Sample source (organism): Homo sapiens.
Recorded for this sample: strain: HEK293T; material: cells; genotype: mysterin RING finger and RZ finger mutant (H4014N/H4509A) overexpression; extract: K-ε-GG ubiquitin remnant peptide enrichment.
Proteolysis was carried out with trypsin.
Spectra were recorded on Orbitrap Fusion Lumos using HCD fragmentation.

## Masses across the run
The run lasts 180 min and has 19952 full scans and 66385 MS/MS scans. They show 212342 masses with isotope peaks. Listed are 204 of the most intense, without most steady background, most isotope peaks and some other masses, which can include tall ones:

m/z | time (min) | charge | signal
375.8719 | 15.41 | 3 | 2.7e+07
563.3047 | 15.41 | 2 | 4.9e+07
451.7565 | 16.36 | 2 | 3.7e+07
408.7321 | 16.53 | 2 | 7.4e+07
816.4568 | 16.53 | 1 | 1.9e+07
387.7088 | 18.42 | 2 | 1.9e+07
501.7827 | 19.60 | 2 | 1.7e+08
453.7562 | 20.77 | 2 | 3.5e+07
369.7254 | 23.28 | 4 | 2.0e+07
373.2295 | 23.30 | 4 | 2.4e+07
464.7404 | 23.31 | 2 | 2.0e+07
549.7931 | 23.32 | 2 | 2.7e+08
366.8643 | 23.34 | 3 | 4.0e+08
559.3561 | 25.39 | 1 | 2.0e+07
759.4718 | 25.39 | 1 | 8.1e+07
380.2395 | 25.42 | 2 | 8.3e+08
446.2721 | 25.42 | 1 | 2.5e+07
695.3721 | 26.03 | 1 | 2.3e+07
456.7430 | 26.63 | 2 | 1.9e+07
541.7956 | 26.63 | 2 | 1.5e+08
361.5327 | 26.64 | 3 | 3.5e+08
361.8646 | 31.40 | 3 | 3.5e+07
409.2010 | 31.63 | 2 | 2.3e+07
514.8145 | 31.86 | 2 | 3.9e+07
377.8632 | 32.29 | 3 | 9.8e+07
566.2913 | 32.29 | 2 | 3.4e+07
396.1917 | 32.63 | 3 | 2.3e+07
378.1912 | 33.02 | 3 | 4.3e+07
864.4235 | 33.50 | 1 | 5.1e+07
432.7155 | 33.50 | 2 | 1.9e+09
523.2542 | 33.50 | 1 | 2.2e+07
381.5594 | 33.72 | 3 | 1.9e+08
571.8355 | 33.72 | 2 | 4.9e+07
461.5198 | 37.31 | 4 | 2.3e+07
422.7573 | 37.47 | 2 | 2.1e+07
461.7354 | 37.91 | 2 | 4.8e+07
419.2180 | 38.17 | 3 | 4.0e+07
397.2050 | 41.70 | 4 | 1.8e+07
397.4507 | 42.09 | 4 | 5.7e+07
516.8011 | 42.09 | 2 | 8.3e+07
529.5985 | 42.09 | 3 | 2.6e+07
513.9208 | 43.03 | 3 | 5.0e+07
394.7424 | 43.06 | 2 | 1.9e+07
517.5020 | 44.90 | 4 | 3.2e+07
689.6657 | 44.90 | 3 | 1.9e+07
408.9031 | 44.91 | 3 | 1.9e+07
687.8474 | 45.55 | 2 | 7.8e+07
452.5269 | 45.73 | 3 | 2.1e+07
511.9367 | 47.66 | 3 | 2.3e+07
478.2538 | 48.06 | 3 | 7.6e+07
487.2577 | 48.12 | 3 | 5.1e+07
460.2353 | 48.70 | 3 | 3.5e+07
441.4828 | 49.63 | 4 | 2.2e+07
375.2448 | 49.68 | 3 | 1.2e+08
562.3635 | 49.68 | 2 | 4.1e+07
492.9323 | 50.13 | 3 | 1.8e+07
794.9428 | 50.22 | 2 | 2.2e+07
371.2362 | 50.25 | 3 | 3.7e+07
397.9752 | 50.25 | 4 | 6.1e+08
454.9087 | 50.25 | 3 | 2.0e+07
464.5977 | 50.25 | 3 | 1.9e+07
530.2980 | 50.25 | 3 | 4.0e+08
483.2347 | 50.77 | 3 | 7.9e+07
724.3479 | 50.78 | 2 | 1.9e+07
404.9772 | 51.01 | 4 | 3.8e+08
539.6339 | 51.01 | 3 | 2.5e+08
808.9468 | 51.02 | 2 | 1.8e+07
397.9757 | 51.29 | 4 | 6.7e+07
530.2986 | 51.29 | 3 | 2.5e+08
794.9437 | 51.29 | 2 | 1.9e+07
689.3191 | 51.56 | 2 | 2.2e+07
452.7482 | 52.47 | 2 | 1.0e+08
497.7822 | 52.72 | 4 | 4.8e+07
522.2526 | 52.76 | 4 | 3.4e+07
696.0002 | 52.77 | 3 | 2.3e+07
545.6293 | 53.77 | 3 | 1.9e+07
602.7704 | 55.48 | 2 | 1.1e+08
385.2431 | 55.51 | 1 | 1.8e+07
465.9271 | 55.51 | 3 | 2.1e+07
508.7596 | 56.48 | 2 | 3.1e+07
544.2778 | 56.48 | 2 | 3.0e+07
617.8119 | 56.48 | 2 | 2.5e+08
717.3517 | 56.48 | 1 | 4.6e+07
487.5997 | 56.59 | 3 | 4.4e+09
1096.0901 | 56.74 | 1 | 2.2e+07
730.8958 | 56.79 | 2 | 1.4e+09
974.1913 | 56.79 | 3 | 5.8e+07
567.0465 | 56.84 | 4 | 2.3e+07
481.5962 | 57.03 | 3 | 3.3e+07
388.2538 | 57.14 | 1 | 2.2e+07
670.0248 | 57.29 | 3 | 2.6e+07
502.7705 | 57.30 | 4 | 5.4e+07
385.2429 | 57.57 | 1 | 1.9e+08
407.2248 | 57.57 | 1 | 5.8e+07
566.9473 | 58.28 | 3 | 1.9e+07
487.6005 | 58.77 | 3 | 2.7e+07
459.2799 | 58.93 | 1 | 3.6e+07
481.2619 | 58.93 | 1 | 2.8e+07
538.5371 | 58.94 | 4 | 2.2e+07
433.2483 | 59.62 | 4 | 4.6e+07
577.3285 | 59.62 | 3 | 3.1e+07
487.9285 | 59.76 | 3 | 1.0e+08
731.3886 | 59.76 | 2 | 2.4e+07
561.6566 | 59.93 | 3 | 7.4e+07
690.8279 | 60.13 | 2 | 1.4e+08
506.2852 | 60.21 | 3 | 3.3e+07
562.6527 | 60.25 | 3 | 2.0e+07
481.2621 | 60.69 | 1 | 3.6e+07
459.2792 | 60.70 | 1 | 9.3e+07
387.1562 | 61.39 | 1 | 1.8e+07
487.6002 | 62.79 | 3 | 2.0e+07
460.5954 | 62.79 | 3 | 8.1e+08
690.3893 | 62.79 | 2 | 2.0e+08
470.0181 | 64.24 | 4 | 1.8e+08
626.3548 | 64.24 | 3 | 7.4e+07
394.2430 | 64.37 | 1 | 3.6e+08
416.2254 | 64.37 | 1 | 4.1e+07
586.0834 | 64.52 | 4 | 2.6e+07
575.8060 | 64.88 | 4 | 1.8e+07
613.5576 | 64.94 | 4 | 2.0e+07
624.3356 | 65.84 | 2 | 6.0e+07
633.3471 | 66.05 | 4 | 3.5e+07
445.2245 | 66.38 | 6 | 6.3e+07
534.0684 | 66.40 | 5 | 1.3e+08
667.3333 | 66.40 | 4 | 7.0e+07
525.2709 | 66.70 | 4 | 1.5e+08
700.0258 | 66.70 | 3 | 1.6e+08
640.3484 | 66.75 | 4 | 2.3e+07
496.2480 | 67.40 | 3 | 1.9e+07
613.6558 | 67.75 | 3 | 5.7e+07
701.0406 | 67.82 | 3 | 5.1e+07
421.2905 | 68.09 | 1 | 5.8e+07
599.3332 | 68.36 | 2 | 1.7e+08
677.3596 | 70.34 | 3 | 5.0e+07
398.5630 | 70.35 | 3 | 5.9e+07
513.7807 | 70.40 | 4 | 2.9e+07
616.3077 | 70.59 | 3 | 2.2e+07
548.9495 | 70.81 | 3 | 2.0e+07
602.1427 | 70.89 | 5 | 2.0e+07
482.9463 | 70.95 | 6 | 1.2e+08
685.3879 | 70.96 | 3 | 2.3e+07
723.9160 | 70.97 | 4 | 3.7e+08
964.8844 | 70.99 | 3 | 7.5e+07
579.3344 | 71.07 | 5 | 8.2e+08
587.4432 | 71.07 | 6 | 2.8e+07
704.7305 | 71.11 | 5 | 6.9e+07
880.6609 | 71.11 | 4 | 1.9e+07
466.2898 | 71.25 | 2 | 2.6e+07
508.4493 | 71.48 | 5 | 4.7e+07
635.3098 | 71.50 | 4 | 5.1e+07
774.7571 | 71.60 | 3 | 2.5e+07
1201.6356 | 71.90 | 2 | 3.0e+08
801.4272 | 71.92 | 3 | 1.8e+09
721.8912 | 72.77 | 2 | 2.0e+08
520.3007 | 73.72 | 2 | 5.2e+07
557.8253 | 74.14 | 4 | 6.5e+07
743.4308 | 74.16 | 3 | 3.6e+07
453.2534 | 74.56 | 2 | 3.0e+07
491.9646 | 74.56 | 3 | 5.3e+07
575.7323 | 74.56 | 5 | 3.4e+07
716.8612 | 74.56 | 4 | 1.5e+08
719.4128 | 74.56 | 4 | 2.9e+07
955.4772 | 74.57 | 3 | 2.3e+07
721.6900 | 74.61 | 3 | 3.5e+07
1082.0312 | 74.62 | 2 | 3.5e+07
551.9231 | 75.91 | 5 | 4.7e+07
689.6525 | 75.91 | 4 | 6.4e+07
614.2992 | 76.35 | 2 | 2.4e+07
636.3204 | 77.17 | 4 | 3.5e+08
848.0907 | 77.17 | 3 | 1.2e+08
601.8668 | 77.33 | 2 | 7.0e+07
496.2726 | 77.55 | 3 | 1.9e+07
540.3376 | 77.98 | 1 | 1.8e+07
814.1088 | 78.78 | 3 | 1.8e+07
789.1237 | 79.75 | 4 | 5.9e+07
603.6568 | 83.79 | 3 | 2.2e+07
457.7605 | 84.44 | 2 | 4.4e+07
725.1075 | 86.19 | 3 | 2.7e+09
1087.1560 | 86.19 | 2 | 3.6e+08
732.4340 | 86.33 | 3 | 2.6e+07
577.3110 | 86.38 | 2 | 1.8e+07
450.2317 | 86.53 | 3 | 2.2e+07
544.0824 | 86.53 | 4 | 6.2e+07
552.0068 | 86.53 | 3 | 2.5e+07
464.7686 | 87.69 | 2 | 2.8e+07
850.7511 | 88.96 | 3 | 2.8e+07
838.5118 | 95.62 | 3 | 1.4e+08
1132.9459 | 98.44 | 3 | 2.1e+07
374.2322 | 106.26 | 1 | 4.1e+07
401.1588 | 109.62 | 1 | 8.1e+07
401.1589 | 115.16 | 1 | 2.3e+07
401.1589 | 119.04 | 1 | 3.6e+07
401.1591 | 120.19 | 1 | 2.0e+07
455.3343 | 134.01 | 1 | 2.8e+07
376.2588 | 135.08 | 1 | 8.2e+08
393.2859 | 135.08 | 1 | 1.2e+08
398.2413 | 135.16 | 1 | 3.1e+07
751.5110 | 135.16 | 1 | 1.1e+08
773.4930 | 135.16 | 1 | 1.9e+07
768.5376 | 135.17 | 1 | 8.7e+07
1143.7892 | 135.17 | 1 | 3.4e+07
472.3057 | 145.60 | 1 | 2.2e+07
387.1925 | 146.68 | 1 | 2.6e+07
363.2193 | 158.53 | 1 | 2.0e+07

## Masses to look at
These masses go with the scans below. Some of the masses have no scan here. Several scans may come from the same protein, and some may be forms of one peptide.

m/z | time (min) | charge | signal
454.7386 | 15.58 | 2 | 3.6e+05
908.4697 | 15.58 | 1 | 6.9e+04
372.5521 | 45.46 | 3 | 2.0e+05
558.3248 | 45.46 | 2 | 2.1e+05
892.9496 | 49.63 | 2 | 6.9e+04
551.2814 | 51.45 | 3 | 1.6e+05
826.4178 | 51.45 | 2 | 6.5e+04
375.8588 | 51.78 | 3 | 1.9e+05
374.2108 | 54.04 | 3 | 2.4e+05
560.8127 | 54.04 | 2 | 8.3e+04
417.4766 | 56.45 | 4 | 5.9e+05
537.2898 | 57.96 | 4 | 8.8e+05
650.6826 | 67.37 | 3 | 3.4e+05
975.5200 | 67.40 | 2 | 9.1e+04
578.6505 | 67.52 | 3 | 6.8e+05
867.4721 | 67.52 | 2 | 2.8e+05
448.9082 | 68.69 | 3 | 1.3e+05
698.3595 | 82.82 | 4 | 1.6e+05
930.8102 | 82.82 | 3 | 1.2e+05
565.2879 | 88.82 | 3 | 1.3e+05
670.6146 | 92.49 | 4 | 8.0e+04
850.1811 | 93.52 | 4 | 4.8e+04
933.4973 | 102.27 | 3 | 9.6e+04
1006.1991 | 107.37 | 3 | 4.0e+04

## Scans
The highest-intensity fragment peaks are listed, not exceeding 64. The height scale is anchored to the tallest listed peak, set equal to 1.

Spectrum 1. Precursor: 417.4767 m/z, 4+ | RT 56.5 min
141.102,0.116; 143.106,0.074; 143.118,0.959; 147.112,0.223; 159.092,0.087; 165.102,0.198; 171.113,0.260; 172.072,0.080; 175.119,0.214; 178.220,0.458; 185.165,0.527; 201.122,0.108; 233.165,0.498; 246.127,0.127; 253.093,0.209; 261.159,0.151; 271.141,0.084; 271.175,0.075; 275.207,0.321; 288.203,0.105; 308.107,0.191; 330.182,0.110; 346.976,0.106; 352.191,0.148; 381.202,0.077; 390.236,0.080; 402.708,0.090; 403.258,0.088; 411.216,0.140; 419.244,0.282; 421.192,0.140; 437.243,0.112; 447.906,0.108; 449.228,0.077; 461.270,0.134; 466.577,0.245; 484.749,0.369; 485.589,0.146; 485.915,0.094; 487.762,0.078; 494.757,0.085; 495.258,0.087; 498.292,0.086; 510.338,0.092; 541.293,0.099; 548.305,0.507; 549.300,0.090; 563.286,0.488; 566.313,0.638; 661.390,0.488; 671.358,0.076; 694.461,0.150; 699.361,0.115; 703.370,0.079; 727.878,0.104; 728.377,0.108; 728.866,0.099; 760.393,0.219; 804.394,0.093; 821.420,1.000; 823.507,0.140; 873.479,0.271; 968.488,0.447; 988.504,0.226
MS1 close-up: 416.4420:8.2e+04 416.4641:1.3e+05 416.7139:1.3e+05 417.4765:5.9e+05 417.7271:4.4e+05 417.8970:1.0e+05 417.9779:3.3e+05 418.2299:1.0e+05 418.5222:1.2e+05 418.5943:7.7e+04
Rank 1: VISK[+114.0429]HDLGHFMLR
Certainty: 99%
Protein: Flavin reductase (NADPH) (BLVRB, P30043)
Peak annotations: y1 (175.119); a2 (185.165); y2-NH3 (271.175); y2 (288.203); y5(2+) (352.191); y3 (419.244); y7(2+) (437.243); y11(3+) (485.589); y8(2+) (494.757); y8(2+) isotope (495.258); y4-H2O (548.305); y9(2+) (563.286); y4 (566.313); y5 (703.370); y11(2+) (727.878); y11(2+) isotope (728.377); y6 (760.393); y7 (873.479); y8 (988.504)

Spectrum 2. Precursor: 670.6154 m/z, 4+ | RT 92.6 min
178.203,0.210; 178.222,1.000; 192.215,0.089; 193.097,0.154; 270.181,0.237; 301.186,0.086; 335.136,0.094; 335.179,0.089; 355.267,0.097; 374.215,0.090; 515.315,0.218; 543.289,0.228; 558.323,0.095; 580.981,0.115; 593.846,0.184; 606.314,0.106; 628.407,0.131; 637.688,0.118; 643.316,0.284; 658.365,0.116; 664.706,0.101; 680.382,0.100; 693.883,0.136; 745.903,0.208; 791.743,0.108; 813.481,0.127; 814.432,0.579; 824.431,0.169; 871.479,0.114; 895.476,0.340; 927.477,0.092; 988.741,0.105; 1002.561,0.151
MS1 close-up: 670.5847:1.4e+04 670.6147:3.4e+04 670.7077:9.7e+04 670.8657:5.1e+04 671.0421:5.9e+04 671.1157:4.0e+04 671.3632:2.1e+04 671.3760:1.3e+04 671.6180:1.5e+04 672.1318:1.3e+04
Rank 1: GYNLLKPMGK[+114.0429]VVTYGMANLLTGPK
Certainty: 60%
Lower-ranked matches: GYNLLK[+114.0429]PMGKVVTYGMANLLTGPK, probability 30%
Protein: Synaptic vesicle membrane protein VAT-1 homolog (VAT1, Q99536)
Peak annotations, taking the likeliest candidate: a2 (193.097); y3 (301.186); b3 (335.136); y5 (515.315); b5-H2O (543.289); y6 (628.407); b11(2+) (658.365); y8 (813.481)

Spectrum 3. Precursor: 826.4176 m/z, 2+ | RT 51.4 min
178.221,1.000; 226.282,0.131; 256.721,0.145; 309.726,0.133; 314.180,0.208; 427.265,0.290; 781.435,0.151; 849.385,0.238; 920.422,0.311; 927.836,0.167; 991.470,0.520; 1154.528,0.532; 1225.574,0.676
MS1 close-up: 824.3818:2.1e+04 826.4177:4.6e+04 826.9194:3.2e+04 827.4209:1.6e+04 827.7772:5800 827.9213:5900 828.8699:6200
Rank 1: IAK[+114.0429]AYAALTDEESR
Certainty: 90%
Protein: Translocation protein SEC63 homolog (SEC63, Q9UGP8)
Peak annotations: int. AK[+114.0429] (314.180); b3 (427.265); y7 (849.385); y8 (920.422); y9 (991.470); y10 (1154.528); y11 (1225.574)

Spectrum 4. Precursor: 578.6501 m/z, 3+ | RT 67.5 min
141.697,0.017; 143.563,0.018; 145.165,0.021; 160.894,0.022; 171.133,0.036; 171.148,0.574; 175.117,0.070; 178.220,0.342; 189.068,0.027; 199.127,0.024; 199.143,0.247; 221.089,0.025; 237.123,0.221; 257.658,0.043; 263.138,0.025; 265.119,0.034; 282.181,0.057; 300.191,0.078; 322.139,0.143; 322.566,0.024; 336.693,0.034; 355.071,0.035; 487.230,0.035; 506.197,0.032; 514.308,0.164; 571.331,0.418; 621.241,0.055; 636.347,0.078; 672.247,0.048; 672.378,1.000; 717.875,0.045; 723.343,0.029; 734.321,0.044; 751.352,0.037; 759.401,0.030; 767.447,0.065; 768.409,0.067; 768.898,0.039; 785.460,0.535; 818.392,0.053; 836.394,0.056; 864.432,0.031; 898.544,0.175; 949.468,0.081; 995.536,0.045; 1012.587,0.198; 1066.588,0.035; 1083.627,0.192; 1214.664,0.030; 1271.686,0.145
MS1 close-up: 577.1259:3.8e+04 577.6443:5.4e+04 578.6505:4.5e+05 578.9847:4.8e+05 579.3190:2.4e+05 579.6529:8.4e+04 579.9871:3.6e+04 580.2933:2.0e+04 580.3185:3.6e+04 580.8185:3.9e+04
Rank 1: VVTYGMANLLTGPK[+114.0429]R
Certainty: 99%
Protein: Synaptic vesicle membrane protein VAT-1 homolog (VAT1, Q99536)
Peak annotations: a2 (171.148); y1 (175.117); int. GM (189.068); b2 (199.143); int. TY-CO (237.123); y3(2+) (257.658); int. TY (265.119); b3-H2O (282.181); b3 (300.191); int. TYG (322.139); y5(2+) (336.693); y3 (514.308); y4 (571.331); y11(2+) (636.347); y5 (672.378); y12(2+) (717.875); y13-H2O(2+) (759.401); y6-H2O (767.447); y6 (785.460); b8-H2O (818.392); b8 (836.394); y7 (898.544); y8 (1012.587); y9-NH3 (1066.588); y9 (1083.627); y10 (1214.664); y11 (1271.686)

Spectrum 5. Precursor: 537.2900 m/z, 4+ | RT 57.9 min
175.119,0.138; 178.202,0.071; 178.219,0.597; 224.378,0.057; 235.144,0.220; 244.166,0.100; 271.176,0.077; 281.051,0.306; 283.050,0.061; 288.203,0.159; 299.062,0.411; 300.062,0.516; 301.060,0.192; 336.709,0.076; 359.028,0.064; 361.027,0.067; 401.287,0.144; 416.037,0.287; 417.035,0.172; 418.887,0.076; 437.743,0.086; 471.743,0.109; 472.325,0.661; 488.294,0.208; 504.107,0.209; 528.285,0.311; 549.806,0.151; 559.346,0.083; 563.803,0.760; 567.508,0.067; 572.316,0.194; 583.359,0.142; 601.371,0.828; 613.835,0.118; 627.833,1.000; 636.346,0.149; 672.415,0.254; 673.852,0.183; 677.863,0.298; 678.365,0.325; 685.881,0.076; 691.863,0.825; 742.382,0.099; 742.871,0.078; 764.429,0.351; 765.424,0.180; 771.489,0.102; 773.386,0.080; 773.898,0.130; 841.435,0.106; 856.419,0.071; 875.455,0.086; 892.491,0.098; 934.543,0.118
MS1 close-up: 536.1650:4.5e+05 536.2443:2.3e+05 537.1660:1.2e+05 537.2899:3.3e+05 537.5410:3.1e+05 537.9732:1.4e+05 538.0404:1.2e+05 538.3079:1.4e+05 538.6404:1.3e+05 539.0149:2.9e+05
Rank 1: RK[+114.0429]EREELAQQYEAILR
Certainty: 99%
Protein: Synaptic vesicle glycoprotein 2A (SV2A, Q7L0J3)
Peak annotations: y1 (175.119); y2-NH3 (271.176); y2 (288.203); y3 (401.287); b9(3+) (418.887); y7-H2O(2+) (437.743); b6(2+) (471.743); y4 (472.325); b3 (528.285); b8(2+) (563.803); y5-H2O (583.359); y5 (601.371); b9(2+) (627.833); b10(2+) (691.863); y6 (764.429); b11(2+) (773.386); y7-NH3 (875.455); y7 (892.491)
Likely interfering peptide: KLYC[+57.0215]IYVAIGQKR (3+), giving y4 (488.294); y6 (672.415); b5 (678.365); y7 (771.489); y8 (934.543)

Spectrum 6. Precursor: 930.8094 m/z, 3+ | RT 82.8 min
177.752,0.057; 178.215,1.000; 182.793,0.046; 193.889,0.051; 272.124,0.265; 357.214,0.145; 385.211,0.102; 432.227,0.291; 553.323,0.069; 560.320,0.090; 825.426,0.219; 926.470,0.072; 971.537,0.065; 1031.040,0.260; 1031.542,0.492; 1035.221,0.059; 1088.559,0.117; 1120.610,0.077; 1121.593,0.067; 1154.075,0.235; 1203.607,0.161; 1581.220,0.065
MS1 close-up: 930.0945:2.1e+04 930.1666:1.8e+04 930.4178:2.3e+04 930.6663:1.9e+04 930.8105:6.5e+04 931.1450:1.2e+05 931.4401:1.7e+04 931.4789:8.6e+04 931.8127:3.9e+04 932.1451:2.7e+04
Rank 1: GVDIVMDPLGGSDTAK[+114.0429]GYNLLKPMGK
Certainty: 90%
Protein: Synaptic vesicle membrane protein VAT-1 homolog (VAT1, Q99536)
Peak annotations: b3 (272.124); a4 (357.214); b4 (385.211); y4 (432.227); y5 (560.320); y14(2+) (825.426); y19(2+) (1031.040); y19(2+) isotope (1031.542); y20(2+) (1088.559); y10 (1120.610); y21(2+) (1154.075); y22(2+) (1203.607)

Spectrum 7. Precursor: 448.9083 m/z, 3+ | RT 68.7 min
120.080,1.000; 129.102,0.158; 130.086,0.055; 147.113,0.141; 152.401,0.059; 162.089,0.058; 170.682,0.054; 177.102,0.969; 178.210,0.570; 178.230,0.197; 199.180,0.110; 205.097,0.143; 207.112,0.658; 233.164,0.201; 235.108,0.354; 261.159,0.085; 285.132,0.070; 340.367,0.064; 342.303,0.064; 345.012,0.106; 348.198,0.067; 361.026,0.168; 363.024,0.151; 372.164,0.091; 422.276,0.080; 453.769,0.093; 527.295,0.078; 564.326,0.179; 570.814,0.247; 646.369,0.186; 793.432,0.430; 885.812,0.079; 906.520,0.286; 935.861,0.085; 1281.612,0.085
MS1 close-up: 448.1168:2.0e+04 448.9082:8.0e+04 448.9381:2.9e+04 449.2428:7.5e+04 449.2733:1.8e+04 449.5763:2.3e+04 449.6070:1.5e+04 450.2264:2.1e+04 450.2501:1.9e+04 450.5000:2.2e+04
Rank 1: GFSFLFSHFKK
Certainty: 99%
Protein: Ral GTPase-activating protein subunit alpha-1 (RALGAPA1, Q6GYQ0)
Peak annotations: imm(F) (120.080); y1-H2O (129.102); y1-NH3 (130.086); y1 (147.113); a2 (177.102); b2 (205.097); int. FS-CO (207.112); int. FL-CO (233.164); int. FS (235.108); int. FL (261.159); int. HF (285.132); int. FSH (372.164); y3 (422.276); y7(2+) (453.769); y8(2+) (527.295); y9(2+) (570.814); y5 (646.369); y6 (793.432); y7 (906.520)

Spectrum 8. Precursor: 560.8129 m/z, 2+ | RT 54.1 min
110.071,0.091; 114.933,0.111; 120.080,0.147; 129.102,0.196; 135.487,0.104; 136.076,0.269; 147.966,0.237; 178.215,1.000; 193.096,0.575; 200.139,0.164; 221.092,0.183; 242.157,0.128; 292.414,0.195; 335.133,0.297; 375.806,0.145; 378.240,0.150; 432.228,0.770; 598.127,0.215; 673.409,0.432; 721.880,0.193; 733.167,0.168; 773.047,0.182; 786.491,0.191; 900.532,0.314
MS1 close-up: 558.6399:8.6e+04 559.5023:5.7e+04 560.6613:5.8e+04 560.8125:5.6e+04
Rank 1: GYNLLKPMGK
Certainty: 90%
Protein: Synaptic vesicle membrane protein VAT-1 homolog (VAT1, Q99536)
Peak annotations: y1-H2O (129.102); imm(Y) (136.076); a2 (193.096); b2 (221.092); b3 (335.133); y4 (432.228); y6 (673.409); y7 (786.491); y8 (900.532)

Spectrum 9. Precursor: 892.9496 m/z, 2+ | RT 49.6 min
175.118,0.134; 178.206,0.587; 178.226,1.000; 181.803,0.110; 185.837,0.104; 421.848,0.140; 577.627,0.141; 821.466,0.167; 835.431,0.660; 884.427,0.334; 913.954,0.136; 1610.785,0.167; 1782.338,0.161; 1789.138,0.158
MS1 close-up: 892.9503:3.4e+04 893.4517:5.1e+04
Rank 1: unassigned

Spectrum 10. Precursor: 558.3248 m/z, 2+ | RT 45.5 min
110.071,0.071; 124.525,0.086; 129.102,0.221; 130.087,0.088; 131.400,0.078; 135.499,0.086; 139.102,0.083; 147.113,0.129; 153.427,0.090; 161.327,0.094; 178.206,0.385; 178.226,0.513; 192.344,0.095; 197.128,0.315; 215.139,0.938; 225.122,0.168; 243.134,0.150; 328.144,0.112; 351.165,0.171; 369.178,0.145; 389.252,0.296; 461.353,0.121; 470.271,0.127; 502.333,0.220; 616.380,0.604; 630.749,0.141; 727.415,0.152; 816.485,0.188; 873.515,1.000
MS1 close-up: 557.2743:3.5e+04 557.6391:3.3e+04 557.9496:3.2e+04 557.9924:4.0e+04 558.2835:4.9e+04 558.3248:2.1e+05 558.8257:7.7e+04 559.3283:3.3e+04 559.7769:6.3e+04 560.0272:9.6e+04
Rank 1: EIGSINLK[+114.0429]K
Certainty: 99%
Protein: Translocation protein SEC63 homolog (SEC63, Q9UGP8)
Peak annotations: y1-H2O (129.102); y1-NH3 (130.087); y1 (147.113); a2 (215.139); b2-H2O (225.122); b2 (243.134); b4-H2O (369.178); y2 (389.252); int. NLK[+114.0429] (470.271); y3 (502.333); y4 (616.380); y6 (816.485); y7 (873.515)

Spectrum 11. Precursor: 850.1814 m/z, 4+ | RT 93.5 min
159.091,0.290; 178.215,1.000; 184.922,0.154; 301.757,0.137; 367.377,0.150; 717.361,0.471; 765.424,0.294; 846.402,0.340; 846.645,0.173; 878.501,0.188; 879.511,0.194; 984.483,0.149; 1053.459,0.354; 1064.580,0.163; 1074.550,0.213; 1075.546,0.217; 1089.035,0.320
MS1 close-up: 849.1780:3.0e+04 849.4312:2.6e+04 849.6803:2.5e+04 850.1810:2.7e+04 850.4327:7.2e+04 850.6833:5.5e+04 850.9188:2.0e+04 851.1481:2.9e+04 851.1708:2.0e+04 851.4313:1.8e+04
Rank 1: ITHPVYSLYFPEEKQEWWWLYIADRK
Certainty: 60%
Protein: Translocation protein SEC63 homolog (SEC63, Q9UGP8), if the peptide is right
Peak annotations: imm(W) (159.091); y6 (765.424); y7 (878.501); y7 isotope (879.511); y8 (1064.580); b9 (1074.550); b9 isotope (1075.546); y16(2+) (1089.035)

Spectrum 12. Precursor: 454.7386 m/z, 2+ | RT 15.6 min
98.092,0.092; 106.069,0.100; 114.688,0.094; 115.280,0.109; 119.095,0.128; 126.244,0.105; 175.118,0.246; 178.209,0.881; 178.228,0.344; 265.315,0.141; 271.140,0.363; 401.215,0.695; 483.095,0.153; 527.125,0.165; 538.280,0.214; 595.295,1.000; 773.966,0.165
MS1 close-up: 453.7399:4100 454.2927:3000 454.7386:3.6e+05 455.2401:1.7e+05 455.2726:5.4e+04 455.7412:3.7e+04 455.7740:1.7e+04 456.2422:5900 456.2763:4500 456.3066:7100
Rank 1: AK[+114.0429]GHPER
Certainty: 99%
Protein: Synaptic vesicle glycoprotein 2A (SV2A, Q7L0J3) (or a close relative)
Peak annotations: y1 (175.118); y3 (401.215); y4 (538.280); y5 (595.295)

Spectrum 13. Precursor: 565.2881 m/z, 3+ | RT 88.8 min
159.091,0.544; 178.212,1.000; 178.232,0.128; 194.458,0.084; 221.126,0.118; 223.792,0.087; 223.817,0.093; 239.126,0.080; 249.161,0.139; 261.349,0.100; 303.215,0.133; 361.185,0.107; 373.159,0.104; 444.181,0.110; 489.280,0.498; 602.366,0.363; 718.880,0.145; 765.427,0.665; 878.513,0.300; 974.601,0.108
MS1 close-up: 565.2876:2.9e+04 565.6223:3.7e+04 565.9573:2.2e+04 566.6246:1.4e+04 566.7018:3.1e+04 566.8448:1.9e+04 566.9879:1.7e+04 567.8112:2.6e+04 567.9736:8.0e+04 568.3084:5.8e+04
Rank 1: QEWWWLYIADRK
Certainty: 99%
Protein: Translocation protein SEC63 homolog (SEC63, Q9UGP8)
Peak annotations: imm(W) (159.091); y2 (303.215); y4 (489.280); y5 (602.366); y10(2+) (718.880); y6 (765.427); y7 (878.513)

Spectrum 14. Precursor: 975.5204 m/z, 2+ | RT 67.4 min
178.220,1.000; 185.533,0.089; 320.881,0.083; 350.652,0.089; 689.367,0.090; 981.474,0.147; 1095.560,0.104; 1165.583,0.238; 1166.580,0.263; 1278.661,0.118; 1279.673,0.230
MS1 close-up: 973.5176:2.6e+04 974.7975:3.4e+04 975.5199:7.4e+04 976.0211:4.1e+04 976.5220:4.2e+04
Rank 1: VASATK[+114.0429]IALYETPTGWK
Certainty: 90%
Protein: Phosphoglucomutase-1 (PGM1, P36871)
Peak annotations: y6 (689.367); y8 (981.474); y10 (1165.583); y10 isotope (1166.580); y11 (1278.661)

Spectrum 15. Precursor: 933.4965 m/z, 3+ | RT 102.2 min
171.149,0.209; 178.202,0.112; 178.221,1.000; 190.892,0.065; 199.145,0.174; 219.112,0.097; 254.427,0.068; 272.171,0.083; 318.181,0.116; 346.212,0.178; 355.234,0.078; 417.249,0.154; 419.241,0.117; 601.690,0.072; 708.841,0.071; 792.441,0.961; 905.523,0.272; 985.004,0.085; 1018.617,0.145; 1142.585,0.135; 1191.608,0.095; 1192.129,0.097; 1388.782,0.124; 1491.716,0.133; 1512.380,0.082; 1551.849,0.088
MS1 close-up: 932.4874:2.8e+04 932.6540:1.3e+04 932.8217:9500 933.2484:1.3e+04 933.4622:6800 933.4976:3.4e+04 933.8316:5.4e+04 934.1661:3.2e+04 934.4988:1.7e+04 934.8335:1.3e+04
Rank 1: VVFAVSDLEEGTYQK[+114.0429]LLPLYFPR
Certainty: 90%
Protein: Ganglioside-induced differentiation-associated protein 2 (GDAP2, Q9NXN4)
Peak annotations: a2 (171.149); b2 (199.145); int. FA (219.112); y2 (272.171); int. VFA (318.181); b3 (346.212); b4 (417.249); y3 (419.241); y6 (792.441); y7 (905.523); y8 (1018.617); y19(2+) (1191.608); y10 (1388.782); y11 (1551.849)

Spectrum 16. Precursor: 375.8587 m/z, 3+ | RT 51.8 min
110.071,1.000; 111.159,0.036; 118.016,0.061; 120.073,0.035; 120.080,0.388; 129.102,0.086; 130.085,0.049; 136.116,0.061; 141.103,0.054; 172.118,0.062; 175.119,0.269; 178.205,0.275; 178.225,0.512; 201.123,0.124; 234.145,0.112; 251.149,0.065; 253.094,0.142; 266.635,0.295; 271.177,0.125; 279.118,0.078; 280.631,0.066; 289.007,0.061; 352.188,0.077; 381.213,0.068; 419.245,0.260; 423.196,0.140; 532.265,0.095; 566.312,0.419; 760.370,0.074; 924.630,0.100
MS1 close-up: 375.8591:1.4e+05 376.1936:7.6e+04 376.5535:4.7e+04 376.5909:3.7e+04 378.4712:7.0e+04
Compared with scan 1, this peptide measures about 541.32 Da lighter. The peaks in common include scan 1's y1, y3, y4 and y5(2+).
Rank 1: HDLGHFMLR
Certainty: 99%
Protein: Flavin reductase (NADPH) (BLVRB, P30043)
Peak annotations: imm(H) (110.071); imm(F) (120.080); y1 (175.119); b2 (253.094); y2-NH3 (271.177); int. FM (279.118); b5(2+) (280.631); y5(2+) (352.188); y3 (419.245); b4 (423.196); y4 (566.312)

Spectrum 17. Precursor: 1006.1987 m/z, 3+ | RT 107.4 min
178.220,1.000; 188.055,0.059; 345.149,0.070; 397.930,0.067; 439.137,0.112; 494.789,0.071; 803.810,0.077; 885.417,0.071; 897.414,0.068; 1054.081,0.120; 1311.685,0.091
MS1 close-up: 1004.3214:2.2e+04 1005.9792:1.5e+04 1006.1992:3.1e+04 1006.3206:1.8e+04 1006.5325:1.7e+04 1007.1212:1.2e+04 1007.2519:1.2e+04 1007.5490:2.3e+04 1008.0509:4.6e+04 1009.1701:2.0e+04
Rank 1: VSPSDTFYPIRK[+114.0429]TVVSTLPPC[+57.0215]PALEK
Certainty: 40%
Protein: piRNA biogenesis protein EXD1 (EXD1, Q8NHP7), if the peptide is right
Peak annotations: b8 (897.414); y12 (1311.685)

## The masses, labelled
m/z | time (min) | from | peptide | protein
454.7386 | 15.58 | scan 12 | AK[+114.0429]GHPER | SV2A (or a close relative)
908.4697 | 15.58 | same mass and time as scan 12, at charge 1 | AK[+114.0429]GHPER | SV2A (or a close relative)
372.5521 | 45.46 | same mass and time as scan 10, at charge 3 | EIGSINLK[+114.0429]K | SEC63
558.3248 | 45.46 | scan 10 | EIGSINLK[+114.0429]K | SEC63
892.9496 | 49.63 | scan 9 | unassigned | -
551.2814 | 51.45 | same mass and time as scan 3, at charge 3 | IAK[+114.0429]AYAALTDEESR | SEC63
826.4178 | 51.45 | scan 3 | IAK[+114.0429]AYAALTDEESR | SEC63
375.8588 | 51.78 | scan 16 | HDLGHFMLR | BLVRB
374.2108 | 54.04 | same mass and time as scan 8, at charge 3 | GYNLLKPMGK | VAT1
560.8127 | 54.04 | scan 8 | GYNLLKPMGK | VAT1
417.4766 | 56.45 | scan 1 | VISK[+114.0429]HDLGHFMLR | BLVRB
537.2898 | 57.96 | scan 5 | RK[+114.0429]EREELAQQYEAILR | SV2A
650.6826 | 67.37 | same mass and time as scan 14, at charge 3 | VASATK[+114.0429]IALYETPTGWK | PGM1
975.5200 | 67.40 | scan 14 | VASATK[+114.0429]IALYETPTGWK | PGM1
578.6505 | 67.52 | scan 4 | VVTYGMANLLTGPK[+114.0429]R | VAT1
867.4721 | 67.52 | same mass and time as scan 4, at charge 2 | VVTYGMANLLTGPK[+114.0429]R | VAT1
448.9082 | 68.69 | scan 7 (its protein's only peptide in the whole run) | GFSFLFSHFKK | RALGAPA1 (rests on one peptide)
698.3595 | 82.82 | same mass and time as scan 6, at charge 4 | GVDIVMDPLGGSDTAK[+114.0429]GYNLLKPMGK | VAT1
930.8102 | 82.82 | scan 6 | GVDIVMDPLGGSDTAK[+114.0429]GYNLLKPMGK | VAT1
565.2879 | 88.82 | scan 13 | QEWWWLYIADRK | SEC63
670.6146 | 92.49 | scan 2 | GYNLLKPMGK[+114.0429]VVTYGMANLLTGPK (site uncertain) | VAT1
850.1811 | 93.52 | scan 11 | ITHPVYSLYFPEEKQEWWWLYIADRK (uncertain) | SEC63, if the peptide is right
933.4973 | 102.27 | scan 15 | VVFAVSDLEEGTYQK[+114.0429]LLPLYFPR | GDAP2
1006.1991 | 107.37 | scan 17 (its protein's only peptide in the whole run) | VSPSDTFYPIRK[+114.0429]TVVSTLPPC[+57.0215]PALEK (only a guess) | EXD1, if the peptide is right (rests on one peptide)

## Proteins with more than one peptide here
- Scans 1 and 16: 2 peptides of Flavin reductase (NADPH) (BLVRB, P30043). These scans cover residues 175-187 of its 206 residues.
- Scans 2, 4, 6 and 8: 4 peptides of Synaptic vesicle membrane protein VAT-1 homolog (VAT1, Q99536). These scans cover residues 256-296 of its 393 residues.
- Scans 3, 10 and 13: 3 peptides of Translocation protein SEC63 homolog (SEC63, Q9UGP8). These scans cover residues 145-158, 280-288 and 648-659 of its 760 residues. Scan 11 may belong here too.
- Scans 5 and 12: 2 peptides of Synaptic vesicle glycoprotein 2A (SV2A, Q7L0J3). These scans cover residues 142-157 and 384-390 of its 742 residues. 1 of the peptides could also come from a close relative.